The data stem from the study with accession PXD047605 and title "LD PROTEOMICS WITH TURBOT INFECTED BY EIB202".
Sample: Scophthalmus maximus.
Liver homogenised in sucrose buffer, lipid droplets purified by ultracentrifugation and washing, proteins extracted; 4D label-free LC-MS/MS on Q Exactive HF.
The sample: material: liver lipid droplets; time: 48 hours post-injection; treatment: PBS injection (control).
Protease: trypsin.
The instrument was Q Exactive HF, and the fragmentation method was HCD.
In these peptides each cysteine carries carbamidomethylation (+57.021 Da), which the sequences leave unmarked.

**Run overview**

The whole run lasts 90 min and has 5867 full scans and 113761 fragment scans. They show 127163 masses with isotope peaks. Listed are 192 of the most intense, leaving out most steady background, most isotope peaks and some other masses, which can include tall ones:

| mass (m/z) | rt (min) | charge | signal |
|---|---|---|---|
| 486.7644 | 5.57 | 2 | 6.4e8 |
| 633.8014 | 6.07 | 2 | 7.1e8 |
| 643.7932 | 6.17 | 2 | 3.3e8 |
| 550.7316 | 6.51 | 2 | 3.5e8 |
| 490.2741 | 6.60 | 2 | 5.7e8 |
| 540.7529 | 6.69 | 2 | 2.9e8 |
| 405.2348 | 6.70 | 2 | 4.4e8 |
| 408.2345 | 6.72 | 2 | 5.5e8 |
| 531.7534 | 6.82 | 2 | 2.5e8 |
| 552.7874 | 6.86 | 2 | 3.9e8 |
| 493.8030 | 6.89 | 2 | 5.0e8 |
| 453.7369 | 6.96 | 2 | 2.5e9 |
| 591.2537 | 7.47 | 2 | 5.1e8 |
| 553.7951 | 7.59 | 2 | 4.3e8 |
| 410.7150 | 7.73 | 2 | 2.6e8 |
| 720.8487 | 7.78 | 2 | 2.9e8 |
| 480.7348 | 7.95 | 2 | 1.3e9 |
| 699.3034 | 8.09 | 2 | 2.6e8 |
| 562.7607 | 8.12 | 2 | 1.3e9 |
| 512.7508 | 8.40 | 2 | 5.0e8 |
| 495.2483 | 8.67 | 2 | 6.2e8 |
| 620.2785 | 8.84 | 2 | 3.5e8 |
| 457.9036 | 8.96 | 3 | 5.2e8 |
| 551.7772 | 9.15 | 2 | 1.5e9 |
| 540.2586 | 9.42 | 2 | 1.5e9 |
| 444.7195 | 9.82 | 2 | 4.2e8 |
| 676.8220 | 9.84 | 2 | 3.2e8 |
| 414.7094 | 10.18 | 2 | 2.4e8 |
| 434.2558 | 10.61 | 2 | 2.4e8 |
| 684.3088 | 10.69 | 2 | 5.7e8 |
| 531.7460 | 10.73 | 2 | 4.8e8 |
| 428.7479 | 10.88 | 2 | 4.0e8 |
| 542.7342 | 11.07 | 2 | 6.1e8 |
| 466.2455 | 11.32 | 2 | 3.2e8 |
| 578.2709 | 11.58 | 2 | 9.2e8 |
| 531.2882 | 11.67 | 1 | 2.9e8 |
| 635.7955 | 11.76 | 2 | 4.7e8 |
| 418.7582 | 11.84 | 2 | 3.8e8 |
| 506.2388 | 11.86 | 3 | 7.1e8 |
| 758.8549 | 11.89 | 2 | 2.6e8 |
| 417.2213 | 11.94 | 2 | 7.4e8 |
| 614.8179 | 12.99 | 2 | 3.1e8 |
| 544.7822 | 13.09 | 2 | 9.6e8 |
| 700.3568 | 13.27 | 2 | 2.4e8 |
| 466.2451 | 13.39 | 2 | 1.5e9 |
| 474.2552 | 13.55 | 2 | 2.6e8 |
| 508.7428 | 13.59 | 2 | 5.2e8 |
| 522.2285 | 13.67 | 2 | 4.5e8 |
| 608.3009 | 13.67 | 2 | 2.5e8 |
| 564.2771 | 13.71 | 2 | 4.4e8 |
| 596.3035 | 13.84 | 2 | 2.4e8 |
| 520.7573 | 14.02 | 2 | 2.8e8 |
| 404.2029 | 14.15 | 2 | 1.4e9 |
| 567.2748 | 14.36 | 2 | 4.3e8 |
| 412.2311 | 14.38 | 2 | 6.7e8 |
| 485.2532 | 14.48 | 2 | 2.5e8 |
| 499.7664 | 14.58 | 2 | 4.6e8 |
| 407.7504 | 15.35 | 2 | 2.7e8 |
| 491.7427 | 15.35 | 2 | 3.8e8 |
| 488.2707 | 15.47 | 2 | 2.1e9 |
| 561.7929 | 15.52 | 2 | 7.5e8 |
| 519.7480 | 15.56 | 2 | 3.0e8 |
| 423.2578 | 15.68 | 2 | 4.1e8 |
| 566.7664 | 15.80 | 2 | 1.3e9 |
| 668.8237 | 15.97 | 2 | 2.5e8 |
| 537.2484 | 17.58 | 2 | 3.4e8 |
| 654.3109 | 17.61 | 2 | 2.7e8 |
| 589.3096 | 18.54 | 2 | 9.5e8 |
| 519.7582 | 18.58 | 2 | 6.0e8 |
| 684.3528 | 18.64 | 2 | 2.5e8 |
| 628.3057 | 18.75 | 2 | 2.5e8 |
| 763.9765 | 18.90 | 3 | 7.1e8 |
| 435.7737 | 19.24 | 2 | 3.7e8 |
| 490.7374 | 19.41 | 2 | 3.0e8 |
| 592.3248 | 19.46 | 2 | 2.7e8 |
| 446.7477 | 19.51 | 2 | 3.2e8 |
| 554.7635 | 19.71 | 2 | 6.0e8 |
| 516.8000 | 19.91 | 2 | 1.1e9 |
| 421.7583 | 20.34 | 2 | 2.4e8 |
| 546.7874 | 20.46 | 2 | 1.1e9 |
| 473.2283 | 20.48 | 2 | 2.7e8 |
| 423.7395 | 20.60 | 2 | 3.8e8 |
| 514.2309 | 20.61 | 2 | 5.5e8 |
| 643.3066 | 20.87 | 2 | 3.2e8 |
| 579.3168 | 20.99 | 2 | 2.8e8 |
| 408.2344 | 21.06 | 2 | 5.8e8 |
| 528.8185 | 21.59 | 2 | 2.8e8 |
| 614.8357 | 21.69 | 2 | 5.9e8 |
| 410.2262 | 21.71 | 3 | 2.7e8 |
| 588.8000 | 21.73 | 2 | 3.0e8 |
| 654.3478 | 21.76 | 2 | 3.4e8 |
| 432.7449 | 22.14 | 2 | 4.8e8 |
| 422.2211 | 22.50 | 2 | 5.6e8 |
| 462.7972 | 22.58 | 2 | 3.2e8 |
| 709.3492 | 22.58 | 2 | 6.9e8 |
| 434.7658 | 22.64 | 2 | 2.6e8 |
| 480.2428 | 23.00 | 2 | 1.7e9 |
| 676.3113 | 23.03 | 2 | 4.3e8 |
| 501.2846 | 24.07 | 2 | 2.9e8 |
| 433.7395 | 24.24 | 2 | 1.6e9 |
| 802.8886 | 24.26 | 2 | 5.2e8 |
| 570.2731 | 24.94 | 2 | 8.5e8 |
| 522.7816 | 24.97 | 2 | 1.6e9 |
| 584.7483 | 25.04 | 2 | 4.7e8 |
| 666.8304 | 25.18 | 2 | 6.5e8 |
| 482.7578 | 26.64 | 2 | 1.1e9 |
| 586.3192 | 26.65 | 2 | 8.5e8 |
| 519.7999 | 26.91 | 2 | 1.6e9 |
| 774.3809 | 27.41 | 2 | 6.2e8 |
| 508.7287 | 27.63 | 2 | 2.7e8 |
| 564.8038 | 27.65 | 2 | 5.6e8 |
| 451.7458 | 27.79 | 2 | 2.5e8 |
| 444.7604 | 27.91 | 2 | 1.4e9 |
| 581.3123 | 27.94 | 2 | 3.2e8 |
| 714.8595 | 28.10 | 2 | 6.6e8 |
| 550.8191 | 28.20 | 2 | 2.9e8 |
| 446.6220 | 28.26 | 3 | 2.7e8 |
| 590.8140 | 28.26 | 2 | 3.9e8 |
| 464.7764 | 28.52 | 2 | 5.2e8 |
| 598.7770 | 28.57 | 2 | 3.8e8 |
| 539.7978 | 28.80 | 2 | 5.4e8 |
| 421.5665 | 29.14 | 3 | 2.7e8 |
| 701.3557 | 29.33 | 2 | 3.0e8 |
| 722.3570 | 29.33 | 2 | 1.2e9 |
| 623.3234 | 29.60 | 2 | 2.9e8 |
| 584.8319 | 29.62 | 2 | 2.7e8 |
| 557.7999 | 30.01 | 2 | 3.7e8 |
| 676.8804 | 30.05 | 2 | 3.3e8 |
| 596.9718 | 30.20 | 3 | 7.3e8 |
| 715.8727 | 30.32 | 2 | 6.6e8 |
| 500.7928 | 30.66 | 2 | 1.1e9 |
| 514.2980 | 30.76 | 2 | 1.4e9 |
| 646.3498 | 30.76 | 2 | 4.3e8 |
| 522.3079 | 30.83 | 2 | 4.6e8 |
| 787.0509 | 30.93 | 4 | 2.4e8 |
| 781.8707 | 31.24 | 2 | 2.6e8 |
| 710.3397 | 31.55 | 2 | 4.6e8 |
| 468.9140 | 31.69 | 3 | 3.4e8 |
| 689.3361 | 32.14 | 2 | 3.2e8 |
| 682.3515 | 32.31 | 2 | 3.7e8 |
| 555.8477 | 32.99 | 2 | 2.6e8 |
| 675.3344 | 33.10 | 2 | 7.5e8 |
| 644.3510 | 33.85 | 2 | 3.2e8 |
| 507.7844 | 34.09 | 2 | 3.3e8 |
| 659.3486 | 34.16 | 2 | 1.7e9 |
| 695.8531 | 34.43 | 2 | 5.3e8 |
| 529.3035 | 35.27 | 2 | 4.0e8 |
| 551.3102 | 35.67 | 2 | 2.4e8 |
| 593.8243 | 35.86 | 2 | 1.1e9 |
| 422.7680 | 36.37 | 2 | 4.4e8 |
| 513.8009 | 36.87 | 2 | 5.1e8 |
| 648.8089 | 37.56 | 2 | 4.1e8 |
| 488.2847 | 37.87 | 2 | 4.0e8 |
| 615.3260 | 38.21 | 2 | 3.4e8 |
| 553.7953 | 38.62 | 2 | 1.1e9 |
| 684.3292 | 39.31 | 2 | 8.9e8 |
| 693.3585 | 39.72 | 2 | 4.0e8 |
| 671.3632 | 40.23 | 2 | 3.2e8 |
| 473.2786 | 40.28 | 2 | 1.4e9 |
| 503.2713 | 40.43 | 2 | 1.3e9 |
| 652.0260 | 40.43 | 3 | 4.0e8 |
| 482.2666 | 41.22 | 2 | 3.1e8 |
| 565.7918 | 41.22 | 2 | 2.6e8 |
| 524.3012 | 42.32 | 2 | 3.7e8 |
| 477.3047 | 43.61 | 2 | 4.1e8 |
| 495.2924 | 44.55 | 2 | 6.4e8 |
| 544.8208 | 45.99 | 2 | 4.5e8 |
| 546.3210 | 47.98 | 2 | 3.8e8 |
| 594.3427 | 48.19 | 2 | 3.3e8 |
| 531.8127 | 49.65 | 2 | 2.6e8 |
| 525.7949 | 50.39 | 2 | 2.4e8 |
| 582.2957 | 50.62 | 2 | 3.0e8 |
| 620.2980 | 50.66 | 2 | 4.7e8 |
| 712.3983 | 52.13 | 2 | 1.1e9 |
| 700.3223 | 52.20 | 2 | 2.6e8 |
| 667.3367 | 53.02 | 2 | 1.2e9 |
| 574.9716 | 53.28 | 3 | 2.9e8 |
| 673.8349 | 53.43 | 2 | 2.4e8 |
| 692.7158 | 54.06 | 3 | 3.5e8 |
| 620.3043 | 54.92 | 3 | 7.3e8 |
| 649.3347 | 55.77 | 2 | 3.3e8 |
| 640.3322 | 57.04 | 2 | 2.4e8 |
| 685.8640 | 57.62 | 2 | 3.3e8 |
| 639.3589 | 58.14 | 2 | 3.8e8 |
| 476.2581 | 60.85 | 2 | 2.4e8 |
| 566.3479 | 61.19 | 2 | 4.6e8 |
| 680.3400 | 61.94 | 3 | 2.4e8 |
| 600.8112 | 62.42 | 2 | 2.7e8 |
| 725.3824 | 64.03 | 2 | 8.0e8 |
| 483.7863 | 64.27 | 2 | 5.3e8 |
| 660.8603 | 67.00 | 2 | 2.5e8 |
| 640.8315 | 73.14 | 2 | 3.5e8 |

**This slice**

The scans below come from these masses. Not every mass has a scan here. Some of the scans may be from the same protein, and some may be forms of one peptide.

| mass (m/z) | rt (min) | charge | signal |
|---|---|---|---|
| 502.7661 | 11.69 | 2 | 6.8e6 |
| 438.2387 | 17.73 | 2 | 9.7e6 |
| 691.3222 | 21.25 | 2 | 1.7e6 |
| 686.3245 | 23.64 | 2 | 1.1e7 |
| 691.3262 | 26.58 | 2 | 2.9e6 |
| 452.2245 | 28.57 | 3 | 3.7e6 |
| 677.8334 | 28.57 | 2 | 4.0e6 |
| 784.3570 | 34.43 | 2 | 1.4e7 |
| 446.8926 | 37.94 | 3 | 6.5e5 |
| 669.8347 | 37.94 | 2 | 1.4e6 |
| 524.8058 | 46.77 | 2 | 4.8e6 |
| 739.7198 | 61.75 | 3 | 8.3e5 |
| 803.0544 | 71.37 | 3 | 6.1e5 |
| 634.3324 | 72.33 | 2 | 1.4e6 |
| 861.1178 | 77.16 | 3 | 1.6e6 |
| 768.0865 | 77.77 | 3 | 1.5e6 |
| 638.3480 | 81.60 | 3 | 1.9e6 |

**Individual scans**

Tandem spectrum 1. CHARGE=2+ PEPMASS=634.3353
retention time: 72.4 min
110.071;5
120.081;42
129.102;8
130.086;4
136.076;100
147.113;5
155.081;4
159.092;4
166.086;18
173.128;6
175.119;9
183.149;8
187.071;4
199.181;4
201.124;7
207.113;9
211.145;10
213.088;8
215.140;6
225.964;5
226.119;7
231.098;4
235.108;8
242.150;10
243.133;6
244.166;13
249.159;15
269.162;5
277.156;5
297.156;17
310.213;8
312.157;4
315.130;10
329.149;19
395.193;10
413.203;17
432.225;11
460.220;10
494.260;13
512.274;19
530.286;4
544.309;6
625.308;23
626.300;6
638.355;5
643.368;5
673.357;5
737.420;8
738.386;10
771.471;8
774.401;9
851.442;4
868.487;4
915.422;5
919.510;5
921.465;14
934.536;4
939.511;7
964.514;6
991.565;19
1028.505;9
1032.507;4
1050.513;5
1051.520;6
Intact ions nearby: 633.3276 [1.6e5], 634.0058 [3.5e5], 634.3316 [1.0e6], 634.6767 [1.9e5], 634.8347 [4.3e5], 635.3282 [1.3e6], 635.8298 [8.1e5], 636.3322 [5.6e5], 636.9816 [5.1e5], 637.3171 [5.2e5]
Fragment ions:
166.086  y1
329.149  y2
625.308  y6
738.386  y7
231.098  b2
530.286  b5
643.368  b6
868.487  b9
939.511  b10
213.088  b2-18
312.157  b3-18
413.203  b4-18
512.274  b5-18
155.081  PG internal
173.128  TV-28 internal
183.149  LP-28 internal
201.124  TV internal
207.113  AY-28 internal
211.145  LP internal
226.119  PGA internal
235.108  AY internal
297.156  PGAA internal
310.213  VLP internal
460.220  PGAAY internal
120.081  Imm-F
136.076  Imm-Y
Peptide: ETVTVLPGAAYF 99%
From: Succinyl-CoA:3-ketoacid-coenzyme A transferase (SMAX5B_010473, A0A2U9BUJ7)

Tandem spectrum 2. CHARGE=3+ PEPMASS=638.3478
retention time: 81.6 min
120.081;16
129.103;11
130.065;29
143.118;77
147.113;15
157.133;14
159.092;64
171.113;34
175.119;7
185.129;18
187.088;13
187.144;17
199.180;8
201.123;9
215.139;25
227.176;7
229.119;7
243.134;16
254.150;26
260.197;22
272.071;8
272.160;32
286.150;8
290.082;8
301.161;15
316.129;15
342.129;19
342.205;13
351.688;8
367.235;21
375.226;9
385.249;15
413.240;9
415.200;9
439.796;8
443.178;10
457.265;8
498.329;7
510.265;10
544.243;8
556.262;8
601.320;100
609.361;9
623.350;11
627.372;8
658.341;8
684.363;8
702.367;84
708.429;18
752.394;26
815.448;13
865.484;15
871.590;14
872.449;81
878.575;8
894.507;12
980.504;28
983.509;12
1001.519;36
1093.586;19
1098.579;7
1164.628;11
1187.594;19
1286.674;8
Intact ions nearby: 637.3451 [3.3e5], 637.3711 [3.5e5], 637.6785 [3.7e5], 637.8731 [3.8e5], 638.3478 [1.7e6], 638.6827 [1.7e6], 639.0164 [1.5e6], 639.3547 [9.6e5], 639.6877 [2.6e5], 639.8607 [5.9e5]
Fragment ions:
147.113  y1
260.197  y2
375.226  y3
601.320  y5
301.161  y5^2
702.367  y6
351.688  y6^2
815.448  y7
1001.519  y9
1187.594  y10
1286.674  y11
171.113  b2
272.160  b3
385.249  b4
498.329  b5
627.372  b6
1098.579  b10
129.103  y1-18
684.363  y6-18
983.509  y9-18
254.150  b3-18
367.235  b4-18
609.361  b6-18
708.429  b7-18
894.507  b8-18
143.118  a2
187.144  LT-28 internal
199.180  LI-28 internal
201.123  EV-28 internal
215.139  LT internal
227.176  LI internal
229.119  EV internal
243.134  IE internal
316.129  WE internal
342.129  PED internal
342.205  IEV internal
415.200  EVW internal
443.178  TPED internal
457.265  TLIE internal
544.243  EVWE internal
159.092  Imm-W
Peptide: GLTLIEVWEGITPEDIK 99%
From: Succinyl-CoA:3-ketoacid-coenzyme A transferase (SMAX5B_010473, A0A2U9BUJ7)

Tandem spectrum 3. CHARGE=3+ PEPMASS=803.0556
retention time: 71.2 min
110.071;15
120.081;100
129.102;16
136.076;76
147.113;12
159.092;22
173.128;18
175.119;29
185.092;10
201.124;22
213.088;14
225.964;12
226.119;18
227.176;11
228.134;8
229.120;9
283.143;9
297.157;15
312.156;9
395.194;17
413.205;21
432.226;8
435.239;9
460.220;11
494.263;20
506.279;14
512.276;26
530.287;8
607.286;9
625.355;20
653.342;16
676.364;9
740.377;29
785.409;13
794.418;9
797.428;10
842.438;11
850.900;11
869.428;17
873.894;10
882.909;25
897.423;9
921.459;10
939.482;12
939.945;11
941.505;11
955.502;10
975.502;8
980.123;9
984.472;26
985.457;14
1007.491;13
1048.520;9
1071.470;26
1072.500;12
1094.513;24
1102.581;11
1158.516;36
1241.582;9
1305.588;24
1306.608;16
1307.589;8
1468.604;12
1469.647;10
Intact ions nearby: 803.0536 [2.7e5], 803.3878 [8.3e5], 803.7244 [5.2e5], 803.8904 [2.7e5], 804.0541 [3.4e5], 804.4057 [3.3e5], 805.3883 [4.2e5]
Fragment ions:
175.119  y1
435.239  y3
506.279  y4
653.342  y5
740.377  y6
869.428  y7
1071.470  y9
1158.516  y10
1305.588  y11
882.909  y16^2
530.287  b5
797.428  b8
1102.581  b11
1094.513  y10-64
1241.582  y11-64
850.900  y16-64^2
873.894  y16-18^2
213.088  b2-18
312.156  b3-18
413.205  b4-18
512.276  b5-18
625.355  b6-18
173.128  TV-28 internal
201.124  TV internal
226.119  PGA internal
297.157  PGAA internal
460.220  PGAAY internal
607.286  PGAAYF internal
120.081  Imm-F
136.076  Imm-Y
Peptide: ETVTVLPGAAYFSSDESFAM(ox)IR 99%
From: Succinyl-CoA:3-ketoacid-coenzyme A transferase (SMAX5B_010473, A0A2U9BUJ7)

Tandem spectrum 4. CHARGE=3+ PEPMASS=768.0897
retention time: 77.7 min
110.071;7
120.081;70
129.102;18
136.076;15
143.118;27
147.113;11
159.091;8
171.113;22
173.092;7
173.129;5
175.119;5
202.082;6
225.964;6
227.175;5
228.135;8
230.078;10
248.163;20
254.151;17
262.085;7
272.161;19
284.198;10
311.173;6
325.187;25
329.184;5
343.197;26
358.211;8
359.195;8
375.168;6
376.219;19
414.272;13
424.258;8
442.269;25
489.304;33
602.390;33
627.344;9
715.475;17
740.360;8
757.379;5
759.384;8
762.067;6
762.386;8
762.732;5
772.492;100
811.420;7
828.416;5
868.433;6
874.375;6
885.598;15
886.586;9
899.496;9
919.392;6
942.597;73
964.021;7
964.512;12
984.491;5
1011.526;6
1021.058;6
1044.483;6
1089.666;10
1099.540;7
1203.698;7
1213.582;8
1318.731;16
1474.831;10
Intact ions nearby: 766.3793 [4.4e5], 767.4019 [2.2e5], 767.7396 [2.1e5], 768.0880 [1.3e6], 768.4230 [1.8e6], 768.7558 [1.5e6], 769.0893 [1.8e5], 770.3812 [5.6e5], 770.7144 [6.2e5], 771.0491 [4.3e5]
Fragment ions:
147.113  y1
248.163  y2
376.219  y3
489.304  y4
602.390  y5
715.475  y6
772.492  y7
942.597  y9
1089.666  y10
1203.698  y11
1318.731  y12
1474.831  y14
171.113  b2
272.161  b3
343.197  b4
442.269  b5
757.379  b8
828.416  b9
1099.540  b12
1213.582  b13
129.102  y1-18
358.211  y3-18
359.195  y3-17
254.151  b3-18
325.187  b4-18
424.258  b5-18
740.360  b8-17
143.118  a2
414.272  a5
173.092  TA internal
202.082  SN internal
227.175  LL internal
228.135  AGV internal
230.078  DN internal
284.198  LGL internal
120.081  Imm-F
Peptide: GLTAVSNNAGVDNFGLGLLLQTK 90%
From: Succinyl-CoA:3-ketoacid-coenzyme A transferase (SMAX5B_010473, A0A2U9BUJ7)

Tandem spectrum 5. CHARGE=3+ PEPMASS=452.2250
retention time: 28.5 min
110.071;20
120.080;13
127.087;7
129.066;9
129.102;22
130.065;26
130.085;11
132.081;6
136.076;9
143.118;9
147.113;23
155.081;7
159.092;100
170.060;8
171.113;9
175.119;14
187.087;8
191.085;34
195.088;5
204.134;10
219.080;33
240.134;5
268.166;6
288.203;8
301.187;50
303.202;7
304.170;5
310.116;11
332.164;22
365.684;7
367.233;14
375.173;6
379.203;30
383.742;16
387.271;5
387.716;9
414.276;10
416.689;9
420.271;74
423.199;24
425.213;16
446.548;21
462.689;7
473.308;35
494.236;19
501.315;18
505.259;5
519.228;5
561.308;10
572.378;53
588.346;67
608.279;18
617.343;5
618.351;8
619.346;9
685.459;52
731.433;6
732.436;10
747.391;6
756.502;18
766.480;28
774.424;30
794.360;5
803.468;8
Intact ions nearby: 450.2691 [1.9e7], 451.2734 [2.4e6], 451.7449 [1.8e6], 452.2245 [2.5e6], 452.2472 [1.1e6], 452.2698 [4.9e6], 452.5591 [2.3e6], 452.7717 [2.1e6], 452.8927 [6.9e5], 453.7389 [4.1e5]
Fragment ions:
147.113  y1
204.134  y2
301.187  y3
414.276  y4
561.308  y5
747.391  y6
195.088  b2
310.116  b3
423.199  b4
494.236  b5
608.279  b6
794.360  b7
129.102  y1-18
130.085  y1-17
365.684  y6-17^2
462.689  b8-17^2
519.228  b9-17^2
446.548  precursor-17^3
268.166  IPG internal
110.071  Imm-H
159.092  Imm-W
Peptide: HGDLANWM(ox)IPGK 99%
From: Succinyl-CoA:3-ketoacid-coenzyme A transferase (SMAX5B_010473, A0A2U9BUJ7)
Further peaks fit a co-eluting peptide: GAWSNVLR/2 at m/z 451.75, with b2 129.066, y1 175.119, y2 288.203, y3 387.271, y4 501.315, y5 588.346, y6 774.424

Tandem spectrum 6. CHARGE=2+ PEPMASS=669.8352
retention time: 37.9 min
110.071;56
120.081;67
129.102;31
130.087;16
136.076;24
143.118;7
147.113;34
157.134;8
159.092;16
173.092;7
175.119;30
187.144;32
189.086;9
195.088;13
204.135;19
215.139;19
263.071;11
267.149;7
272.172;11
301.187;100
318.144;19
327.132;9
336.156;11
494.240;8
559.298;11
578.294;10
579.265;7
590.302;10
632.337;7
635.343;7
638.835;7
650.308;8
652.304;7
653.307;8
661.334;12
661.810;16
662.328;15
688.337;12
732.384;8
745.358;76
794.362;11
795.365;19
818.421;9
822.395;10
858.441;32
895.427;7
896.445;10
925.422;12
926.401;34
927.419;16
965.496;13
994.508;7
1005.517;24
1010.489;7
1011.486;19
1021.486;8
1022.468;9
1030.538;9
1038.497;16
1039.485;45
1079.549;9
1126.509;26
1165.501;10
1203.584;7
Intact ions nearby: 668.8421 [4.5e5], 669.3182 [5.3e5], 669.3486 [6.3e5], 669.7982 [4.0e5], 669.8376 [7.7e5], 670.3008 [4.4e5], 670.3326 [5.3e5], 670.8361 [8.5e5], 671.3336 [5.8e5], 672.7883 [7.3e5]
Relative to scan 5, the neutral mass is about 16.00 Da lighter. Shared peaks include that scan's b2, b5, b7, y1, y2 and y3.
Fragment ions:
147.113  y1
204.135  y2
301.187  y3
195.088  b2
494.240  b5
794.362  b7
1038.497  b9
129.102  y1-18
130.087  y1-17
1010.489  a9
661.334  precursor-17^2
110.071  Imm-H
159.092  Imm-W
Peptide: HGDLANWMIPGK 99%
From: Succinyl-CoA:3-ketoacid-coenzyme A transferase (SMAX5B_010473, A0A2U9BUJ7)

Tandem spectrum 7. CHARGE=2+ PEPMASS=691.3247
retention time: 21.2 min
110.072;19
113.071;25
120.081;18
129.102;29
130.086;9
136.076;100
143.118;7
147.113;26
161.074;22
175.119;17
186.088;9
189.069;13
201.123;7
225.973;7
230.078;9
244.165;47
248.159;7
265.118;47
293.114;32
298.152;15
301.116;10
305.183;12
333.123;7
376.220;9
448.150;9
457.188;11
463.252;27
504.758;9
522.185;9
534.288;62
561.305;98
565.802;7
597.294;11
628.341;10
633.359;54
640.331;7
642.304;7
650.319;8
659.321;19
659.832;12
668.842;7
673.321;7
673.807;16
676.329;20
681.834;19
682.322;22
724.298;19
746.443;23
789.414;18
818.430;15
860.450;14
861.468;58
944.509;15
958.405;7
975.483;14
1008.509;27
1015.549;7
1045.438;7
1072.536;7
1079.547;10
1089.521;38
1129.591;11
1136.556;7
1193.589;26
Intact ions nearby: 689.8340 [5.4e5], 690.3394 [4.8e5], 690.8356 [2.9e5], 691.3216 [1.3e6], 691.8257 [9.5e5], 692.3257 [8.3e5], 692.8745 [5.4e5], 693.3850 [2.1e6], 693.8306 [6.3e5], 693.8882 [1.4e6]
Fragment ions:
147.113  y1
248.159  y2
305.183  y3
376.220  y4
463.252  y5
534.288  y6
633.359  y7
746.443  y8
861.468  y9
1008.509  y10
504.758  y10^2
1079.547  y11
1136.556  y12
1193.589  y13
597.294  y13^2
189.069  b2
129.102  y1-18
130.086  y1-17
944.509  y10-64
1015.549  y11-64
1129.591  y13-64
457.188  b6-64
161.074  a2
682.322  precursor-18^2
186.088  GGA internal
333.123  GGAM(ox) internal
Peptide: GMGGAM(ox)DLVASAGTK 99%
From: Succinyl-CoA:3-ketoacid-coenzyme A transferase (SMAX5B_010473, A0A2U9BUJ7)

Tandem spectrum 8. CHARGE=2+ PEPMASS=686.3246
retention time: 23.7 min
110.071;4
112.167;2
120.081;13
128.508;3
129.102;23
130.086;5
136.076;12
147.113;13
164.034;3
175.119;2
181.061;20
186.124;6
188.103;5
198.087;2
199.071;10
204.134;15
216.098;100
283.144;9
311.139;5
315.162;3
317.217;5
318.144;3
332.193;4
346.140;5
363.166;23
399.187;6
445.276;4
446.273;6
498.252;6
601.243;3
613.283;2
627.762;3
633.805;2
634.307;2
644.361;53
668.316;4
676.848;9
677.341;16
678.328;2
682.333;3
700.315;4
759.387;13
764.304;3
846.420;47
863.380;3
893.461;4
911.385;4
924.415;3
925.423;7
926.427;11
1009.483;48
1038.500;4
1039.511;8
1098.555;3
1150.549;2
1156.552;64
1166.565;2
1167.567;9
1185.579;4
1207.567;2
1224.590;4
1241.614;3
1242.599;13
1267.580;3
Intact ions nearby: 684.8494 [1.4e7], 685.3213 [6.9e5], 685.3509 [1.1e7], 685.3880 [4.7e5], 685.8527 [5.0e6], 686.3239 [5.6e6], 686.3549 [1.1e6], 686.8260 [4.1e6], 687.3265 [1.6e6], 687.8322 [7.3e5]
Fragment ions:
147.113  y1
317.217  y3
644.361  y6
759.387  y7
846.420  y8
1009.483  y9
1156.552  y10
216.098  b2
363.166  b3
129.102  y1-18
130.086  y1-17
1267.580  y11-17
633.805  y11-18^2
198.087  b2-18
199.071  b2-17
346.140  b3-17
188.103  a2
283.144  FY-28 internal
311.139  FY internal
399.187  PTEA internal
498.252  PTEAV internal
120.081  Imm-F
136.076  Imm-Y
634.307  y11-18^2 M+1
Peptide: SQFYSDPTEAVK 99%
From: Succinyl-CoA:3-ketoacid-coenzyme A transferase (SMAX5B_010473, A0A2U9BUJ7)

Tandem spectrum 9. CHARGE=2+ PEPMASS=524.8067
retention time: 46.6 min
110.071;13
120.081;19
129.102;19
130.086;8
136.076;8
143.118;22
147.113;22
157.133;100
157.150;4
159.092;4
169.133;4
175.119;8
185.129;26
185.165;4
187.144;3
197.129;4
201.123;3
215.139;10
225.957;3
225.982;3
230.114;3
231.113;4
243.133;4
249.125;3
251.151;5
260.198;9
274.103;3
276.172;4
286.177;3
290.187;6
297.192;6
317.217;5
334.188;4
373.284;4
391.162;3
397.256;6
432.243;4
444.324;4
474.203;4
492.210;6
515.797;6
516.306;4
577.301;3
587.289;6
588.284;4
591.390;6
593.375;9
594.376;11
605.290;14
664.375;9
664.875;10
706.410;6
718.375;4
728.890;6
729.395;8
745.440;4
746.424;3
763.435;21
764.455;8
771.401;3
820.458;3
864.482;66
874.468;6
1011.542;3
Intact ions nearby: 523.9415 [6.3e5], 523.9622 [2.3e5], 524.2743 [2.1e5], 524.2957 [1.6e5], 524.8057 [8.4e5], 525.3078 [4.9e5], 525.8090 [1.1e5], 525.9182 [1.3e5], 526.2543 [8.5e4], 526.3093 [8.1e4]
Fragment ions:
147.113  y1
260.198  y2
373.284  y3
444.324  y4
591.390  y5
706.410  y6
763.435  y7
864.482  y8
185.129  b2
286.177  b3
605.290  b6
129.102  y1-18
130.086  y1-17
587.289  b6-18
771.401  b8-18
157.133  a2
577.301  a6
515.797  precursor-18^2
187.144  IT-28 internal
197.129  IT-18 internal
215.139  IT internal
274.103  TGD internal
391.162  GDFA internal
120.081  Imm-F
Peptide: AITGDFALIK 99%
From: Succinyl-CoA:3-ketoacid-coenzyme A transferase (SMAX5B_010473, A0A2U9BUJ7)

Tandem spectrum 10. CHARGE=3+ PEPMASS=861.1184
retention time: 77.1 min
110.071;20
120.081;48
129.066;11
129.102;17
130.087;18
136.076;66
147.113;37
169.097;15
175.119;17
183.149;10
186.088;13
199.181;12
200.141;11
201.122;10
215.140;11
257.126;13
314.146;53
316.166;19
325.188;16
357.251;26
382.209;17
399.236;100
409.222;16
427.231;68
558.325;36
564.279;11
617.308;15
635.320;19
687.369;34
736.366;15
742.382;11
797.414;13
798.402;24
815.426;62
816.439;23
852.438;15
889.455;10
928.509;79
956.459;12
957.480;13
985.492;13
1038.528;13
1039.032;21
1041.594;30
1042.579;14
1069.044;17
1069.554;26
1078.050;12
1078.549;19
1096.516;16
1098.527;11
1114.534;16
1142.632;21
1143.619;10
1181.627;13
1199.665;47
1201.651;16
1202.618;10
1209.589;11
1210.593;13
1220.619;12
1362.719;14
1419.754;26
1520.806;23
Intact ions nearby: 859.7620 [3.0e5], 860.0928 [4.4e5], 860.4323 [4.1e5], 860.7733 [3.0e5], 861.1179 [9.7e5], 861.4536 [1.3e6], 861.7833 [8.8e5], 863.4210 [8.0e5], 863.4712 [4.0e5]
Fragment ions:
147.113  y1
357.251  y3
558.325  y6
687.369  y7
815.426  y8
928.509  y9
1041.594  y10
1142.632  y11
1199.665  y12
1362.719  y13
1419.754  y14
1520.806  y15
1078.050  y21^2
129.066  b2
186.088  b3
257.126  b4
314.146  b5
427.231  b6
742.382  b9
889.455  b10
129.102  y1-18
130.087  y1-17
797.414  y8-18
798.402  y8-17
985.492  y19-17^2
1069.044  y21-18^2
1069.554  y21-17^2
409.222  b6-18
399.236  a6
169.097  PA internal
215.140  TL internal
316.166  PAF internal
564.279  PAFFT internal
635.320  PAFFTA internal
120.081  Imm-F
136.076  Imm-Y
1078.549  y21^2 M+1
Peptide: AGGAGIPAFFTATGYGTLIQEGGSPIK 99%
From: Succinyl-CoA:3-ketoacid-coenzyme A transferase (SMAX5B_010473, A0A2U9BUJ7)

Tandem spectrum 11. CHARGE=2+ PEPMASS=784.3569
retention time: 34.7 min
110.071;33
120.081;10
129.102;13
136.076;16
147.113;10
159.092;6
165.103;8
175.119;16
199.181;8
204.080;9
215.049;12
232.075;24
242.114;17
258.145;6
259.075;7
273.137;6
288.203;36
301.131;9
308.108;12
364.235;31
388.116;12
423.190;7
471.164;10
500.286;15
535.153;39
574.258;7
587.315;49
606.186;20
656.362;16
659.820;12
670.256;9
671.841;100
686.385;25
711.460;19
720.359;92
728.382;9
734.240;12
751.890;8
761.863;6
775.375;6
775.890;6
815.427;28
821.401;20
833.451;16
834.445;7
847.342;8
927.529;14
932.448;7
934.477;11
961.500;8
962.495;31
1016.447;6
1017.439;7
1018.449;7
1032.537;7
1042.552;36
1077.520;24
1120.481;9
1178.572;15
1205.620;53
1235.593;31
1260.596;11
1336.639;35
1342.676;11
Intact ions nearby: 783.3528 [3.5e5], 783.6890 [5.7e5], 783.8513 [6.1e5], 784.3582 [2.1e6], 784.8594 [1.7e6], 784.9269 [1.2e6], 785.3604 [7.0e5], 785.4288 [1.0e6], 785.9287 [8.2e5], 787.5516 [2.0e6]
Fragment ions:
175.119  y1
288.203  y2
500.286  y4
587.315  y5
686.385  y6
815.427  y7
962.495  y8
1077.520  y9
1178.572  y10
1235.593  y11
1336.639  y12
232.075  b2
659.820  y12-18^2
204.080  a2
120.081  Imm-F
Peptide: ACTGTDFEVSPDLR 99%
From: Succinyl-CoA:3-ketoacid-coenzyme A transferase (SMAX5B_010473, A0A2U9BUJ7)

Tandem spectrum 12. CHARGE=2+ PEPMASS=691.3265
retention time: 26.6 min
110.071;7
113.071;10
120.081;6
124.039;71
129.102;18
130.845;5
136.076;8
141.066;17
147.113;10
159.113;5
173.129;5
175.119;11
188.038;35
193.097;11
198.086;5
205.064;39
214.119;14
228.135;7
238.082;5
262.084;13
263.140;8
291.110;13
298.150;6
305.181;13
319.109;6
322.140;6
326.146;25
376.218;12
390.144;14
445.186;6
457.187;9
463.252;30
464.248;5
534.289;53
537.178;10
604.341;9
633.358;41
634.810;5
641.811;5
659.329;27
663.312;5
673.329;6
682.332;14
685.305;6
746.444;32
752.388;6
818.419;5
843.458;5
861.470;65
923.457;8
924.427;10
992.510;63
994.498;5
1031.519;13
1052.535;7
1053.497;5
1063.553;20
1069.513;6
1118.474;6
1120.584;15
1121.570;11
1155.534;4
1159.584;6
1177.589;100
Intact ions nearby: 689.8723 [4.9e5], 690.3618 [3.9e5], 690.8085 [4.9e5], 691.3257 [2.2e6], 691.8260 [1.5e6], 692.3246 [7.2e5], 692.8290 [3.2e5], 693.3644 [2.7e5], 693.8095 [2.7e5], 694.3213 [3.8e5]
Same precursor as scan 7, but 5 min later. A modification may sit on another residue here, which would move the fragments between the two sites. The peaks in common include that scan's y1, y3, y4, y5, y6, y7, y8 and y9.
Fragment ions:
147.113  y1
305.181  y3
376.218  y4
463.252  y5
534.289  y6
633.358  y7
746.444  y8
861.470  y9
992.510  y10
1063.553  y11
1177.589  y13
205.064  b2
262.084  b3
319.109  b4
390.144  b5
129.102  y1-18
843.458  y9-18
1159.584  y13-18
141.066  b2-64
198.086  b3-64
326.146  b5-64
457.187  b6-64
291.110  a4
659.329  precursor-64^2
Peptide: GM(ox)GGAMDLVASAGTK 99%
From: Succinyl-CoA:3-ketoacid-coenzyme A transferase (SMAX5B_010473, A0A2U9BUJ7)

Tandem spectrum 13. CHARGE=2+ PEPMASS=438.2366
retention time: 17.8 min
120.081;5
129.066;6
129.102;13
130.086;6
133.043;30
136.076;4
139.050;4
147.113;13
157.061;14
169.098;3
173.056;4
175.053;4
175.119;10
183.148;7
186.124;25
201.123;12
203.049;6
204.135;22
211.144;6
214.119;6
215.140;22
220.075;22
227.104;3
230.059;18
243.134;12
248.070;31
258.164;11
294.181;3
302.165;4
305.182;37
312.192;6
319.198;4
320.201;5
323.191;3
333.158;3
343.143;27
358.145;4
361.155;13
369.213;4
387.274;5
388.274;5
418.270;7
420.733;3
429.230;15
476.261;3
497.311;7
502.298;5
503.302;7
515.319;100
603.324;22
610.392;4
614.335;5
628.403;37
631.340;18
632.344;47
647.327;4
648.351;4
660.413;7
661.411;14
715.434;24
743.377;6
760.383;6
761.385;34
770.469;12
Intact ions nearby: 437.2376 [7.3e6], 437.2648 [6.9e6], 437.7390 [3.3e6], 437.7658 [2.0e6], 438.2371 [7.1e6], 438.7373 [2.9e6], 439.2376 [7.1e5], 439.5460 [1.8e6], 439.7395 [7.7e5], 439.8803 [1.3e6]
Fragment ions:
147.113  y1
204.135  y2
305.182  y3
418.270  y4
515.319  y5
258.164  y5^2
628.403  y6
715.434  y7
248.070  b2
361.155  b3
129.102  y1-18
130.086  y1-17
186.124  y2-18
201.123  y4-17^2
497.311  y5-18
610.392  y6-18
230.059  b2-18
343.143  b3-18
133.043  a1
220.075  a2
333.158  a3
429.230  precursor-18^2
183.148  LP-28 internal
211.144  LP internal
215.140  LT internal
294.181  PLT-18 internal
312.192  PLT internal
369.213  PLTG internal
Peptide: CSLPLTGK 99%
From: Succinyl-CoA:3-ketoacid-coenzyme A transferase (SMAX5B_010473, A0A2U9BUJ7)

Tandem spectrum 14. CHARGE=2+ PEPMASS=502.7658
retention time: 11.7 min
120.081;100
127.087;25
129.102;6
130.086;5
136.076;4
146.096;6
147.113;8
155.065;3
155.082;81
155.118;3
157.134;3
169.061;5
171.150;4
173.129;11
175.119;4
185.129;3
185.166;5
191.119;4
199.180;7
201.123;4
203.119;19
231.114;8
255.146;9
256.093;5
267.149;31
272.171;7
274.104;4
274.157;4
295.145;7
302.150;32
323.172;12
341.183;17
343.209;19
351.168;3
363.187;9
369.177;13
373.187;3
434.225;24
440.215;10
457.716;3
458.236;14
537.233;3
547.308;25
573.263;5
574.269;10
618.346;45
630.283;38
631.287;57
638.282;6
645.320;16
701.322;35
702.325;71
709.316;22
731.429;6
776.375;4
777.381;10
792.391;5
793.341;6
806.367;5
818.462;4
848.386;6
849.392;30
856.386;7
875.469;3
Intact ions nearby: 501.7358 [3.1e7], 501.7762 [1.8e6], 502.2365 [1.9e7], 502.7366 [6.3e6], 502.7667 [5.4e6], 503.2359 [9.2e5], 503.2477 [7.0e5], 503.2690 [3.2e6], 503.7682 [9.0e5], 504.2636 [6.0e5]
Fragment ions:
147.113  y1
363.187  y3
434.225  y4
547.308  y5
274.157  y5^2
618.346  y6
731.429  y7
818.462  y8
274.104  b3
129.102  y1-18
130.086  y1-17
169.061  b2-18
256.093  b3-18
369.177  b4-18
440.215  b5-18
Peptide: EGSIAIASEK 99%
From: Succinyl-CoA:3-ketoacid-coenzyme A transferase (SMAX5B_010473, A0A2U9BUJ7)
Further peaks fit a co-eluting peptide: FFATNEM(ox)K/2 at m/z 502.23, with b2 295.145, y4 537.233, y5 638.282, y6 709.316, y7 856.386

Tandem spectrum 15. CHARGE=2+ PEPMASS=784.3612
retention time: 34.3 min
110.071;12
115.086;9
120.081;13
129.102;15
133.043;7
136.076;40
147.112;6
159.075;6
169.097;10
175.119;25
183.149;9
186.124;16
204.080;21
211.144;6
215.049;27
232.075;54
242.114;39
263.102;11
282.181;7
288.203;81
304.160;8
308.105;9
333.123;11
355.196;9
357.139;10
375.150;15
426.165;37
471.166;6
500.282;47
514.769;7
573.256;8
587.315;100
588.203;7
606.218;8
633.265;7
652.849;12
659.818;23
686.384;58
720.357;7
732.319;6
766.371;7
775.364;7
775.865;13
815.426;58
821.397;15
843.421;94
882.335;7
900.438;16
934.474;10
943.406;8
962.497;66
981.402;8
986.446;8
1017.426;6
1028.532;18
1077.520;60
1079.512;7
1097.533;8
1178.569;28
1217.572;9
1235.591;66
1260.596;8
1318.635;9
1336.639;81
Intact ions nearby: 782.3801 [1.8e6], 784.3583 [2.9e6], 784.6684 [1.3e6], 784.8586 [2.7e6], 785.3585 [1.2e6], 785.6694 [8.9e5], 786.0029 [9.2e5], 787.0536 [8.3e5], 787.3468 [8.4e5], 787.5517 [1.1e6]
Same precursor as scan 11 and at about the same time. Shared peaks include scan 11's y5, y6, y7, y8, y9, y10, y11 and y12.
Fragment ions:
175.119  y1
288.203  y2
500.282  y4
587.315  y5
686.384  y6
815.426  y7
962.497  y8
1077.520  y9
1178.569  y10
1235.591  y11
1336.639  y12
232.075  b2
333.123  b3
606.218  b6
882.335  b8
981.402  b9
1217.572  y11-18
1318.635  y12-18
659.818  y12-18^2
588.203  b6-18
204.080  a2
159.075  TG internal
263.102  DF internal
375.150  TGTD internal
120.081  Imm-F
133.043  Imm-C(cam)
Peptide: ACTGTDFEVSPDLR 90%
From: Succinyl-CoA:3-ketoacid-coenzyme A transferase (SMAX5B_010473, A0A2U9BUJ7)

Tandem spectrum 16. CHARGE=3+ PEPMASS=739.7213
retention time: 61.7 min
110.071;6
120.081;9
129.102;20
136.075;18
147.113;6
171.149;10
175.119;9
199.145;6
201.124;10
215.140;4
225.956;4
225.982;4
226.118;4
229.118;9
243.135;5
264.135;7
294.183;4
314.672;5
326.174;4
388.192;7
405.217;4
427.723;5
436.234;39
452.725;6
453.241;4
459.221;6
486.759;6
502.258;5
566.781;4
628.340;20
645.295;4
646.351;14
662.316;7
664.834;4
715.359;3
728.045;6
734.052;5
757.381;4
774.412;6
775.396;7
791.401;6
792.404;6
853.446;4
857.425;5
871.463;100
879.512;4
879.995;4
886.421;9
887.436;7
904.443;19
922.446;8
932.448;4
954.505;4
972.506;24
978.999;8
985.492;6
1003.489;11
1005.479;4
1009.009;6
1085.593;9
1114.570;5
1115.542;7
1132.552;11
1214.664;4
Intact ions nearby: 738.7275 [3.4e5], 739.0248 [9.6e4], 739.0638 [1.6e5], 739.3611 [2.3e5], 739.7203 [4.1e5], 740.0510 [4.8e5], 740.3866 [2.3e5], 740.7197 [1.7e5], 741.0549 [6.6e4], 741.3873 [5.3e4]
Fragment ions:
175.119  y1
646.351  y6
774.412  y7
871.463  y8
436.234  y8^2
972.506  y9
486.759  y9^2
1085.593  y10
405.217  b3
662.316  b6
775.396  b7
904.443  b8
1132.552  b10
628.340  y6-18
314.672  y6-18^2
853.446  y8-18
427.723  y8-17^2
954.505  y9-18
388.192  b3-17
459.221  b4-17
645.295  b6-17
757.381  b7-18
886.421  b8-18
985.492  b9-18
264.135  a2
734.052  precursor-17^3
201.124  EV-28 internal
215.140  LT internal
226.118  PQ internal
229.118  EV internal
243.135  EL internal
136.075  Imm-Y
Peptide: QYLAGELEVELTPQGTLAER 99%
From: Succinyl-CoA:3-ketoacid-coenzyme A transferase (SMAX5B_010473, A0A2U9BUJ7)

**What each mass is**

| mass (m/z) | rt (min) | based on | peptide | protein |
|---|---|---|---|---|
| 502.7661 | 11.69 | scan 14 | EGSIAIASEK | Succinyl-CoA:3-ketoacid-coenzyme A transferase (A0A2U9BUJ7) |
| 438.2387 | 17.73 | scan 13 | CSLPLTGK | Succinyl-CoA:3-ketoacid-coenzyme A transferase (A0A2U9BUJ7) |
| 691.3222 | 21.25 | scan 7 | GMGGAM(ox)DLVASAGTK | Succinyl-CoA:3-ketoacid-coenzyme A transferase (A0A2U9BUJ7) |
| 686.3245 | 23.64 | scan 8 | SQFYSDPTEAVK | Succinyl-CoA:3-ketoacid-coenzyme A transferase (A0A2U9BUJ7) |
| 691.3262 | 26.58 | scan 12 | GM(ox)GGAMDLVASAGTK | Succinyl-CoA:3-ketoacid-coenzyme A transferase (A0A2U9BUJ7) |
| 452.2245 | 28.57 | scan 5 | HGDLANWM(ox)IPGK | Succinyl-CoA:3-ketoacid-coenzyme A transferase (A0A2U9BUJ7) |
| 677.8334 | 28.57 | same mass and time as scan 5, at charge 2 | HGDLANWM(ox)IPGK | Succinyl-CoA:3-ketoacid-coenzyme A transferase (A0A2U9BUJ7) |
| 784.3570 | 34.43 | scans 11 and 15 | ACTGTDFEVSPDLR | Succinyl-CoA:3-ketoacid-coenzyme A transferase (A0A2U9BUJ7) |
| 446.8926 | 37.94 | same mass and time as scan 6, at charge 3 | HGDLANWMIPGK | Succinyl-CoA:3-ketoacid-coenzyme A transferase (A0A2U9BUJ7) |
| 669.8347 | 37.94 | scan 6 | HGDLANWMIPGK | Succinyl-CoA:3-ketoacid-coenzyme A transferase (A0A2U9BUJ7) |
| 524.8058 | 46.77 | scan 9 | AITGDFALIK | Succinyl-CoA:3-ketoacid-coenzyme A transferase (A0A2U9BUJ7) |
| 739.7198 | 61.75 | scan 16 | QYLAGELEVELTPQGTLAER | Succinyl-CoA:3-ketoacid-coenzyme A transferase (A0A2U9BUJ7) |
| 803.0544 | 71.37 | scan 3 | ETVTVLPGAAYFSSDESFAM(ox)IR | Succinyl-CoA:3-ketoacid-coenzyme A transferase (A0A2U9BUJ7) |
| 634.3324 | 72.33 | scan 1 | ETVTVLPGAAYF | Succinyl-CoA:3-ketoacid-coenzyme A transferase (A0A2U9BUJ7) |
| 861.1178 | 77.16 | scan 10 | AGGAGIPAFFTATGYGTLIQEGGSPIK | Succinyl-CoA:3-ketoacid-coenzyme A transferase (A0A2U9BUJ7) |
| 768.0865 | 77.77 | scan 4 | GLTAVSNNAGVDNFGLGLLLQTK | Succinyl-CoA:3-ketoacid-coenzyme A transferase (A0A2U9BUJ7) |
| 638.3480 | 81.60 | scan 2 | GLTLIEVWEGITPEDIK | Succinyl-CoA:3-ketoacid-coenzyme A transferase (A0A2U9BUJ7) |

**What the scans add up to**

- Scans 1, 2, 3, 4, 5, 6, 7, 8, 9, 10, 11, 12, 13, 14, 15 and 16: 13 peptides of Succinyl-CoA:3-ketoacid-coenzyme A transferase (SMAX5B_010473, A0A2U9BUJ7). These scans cover residues 49-60, 93-115, 134-153, 156-182, 186-195, 211-220, 378-399, 416-427, 431-445, 465-472 and 492-522 of its 527 residues.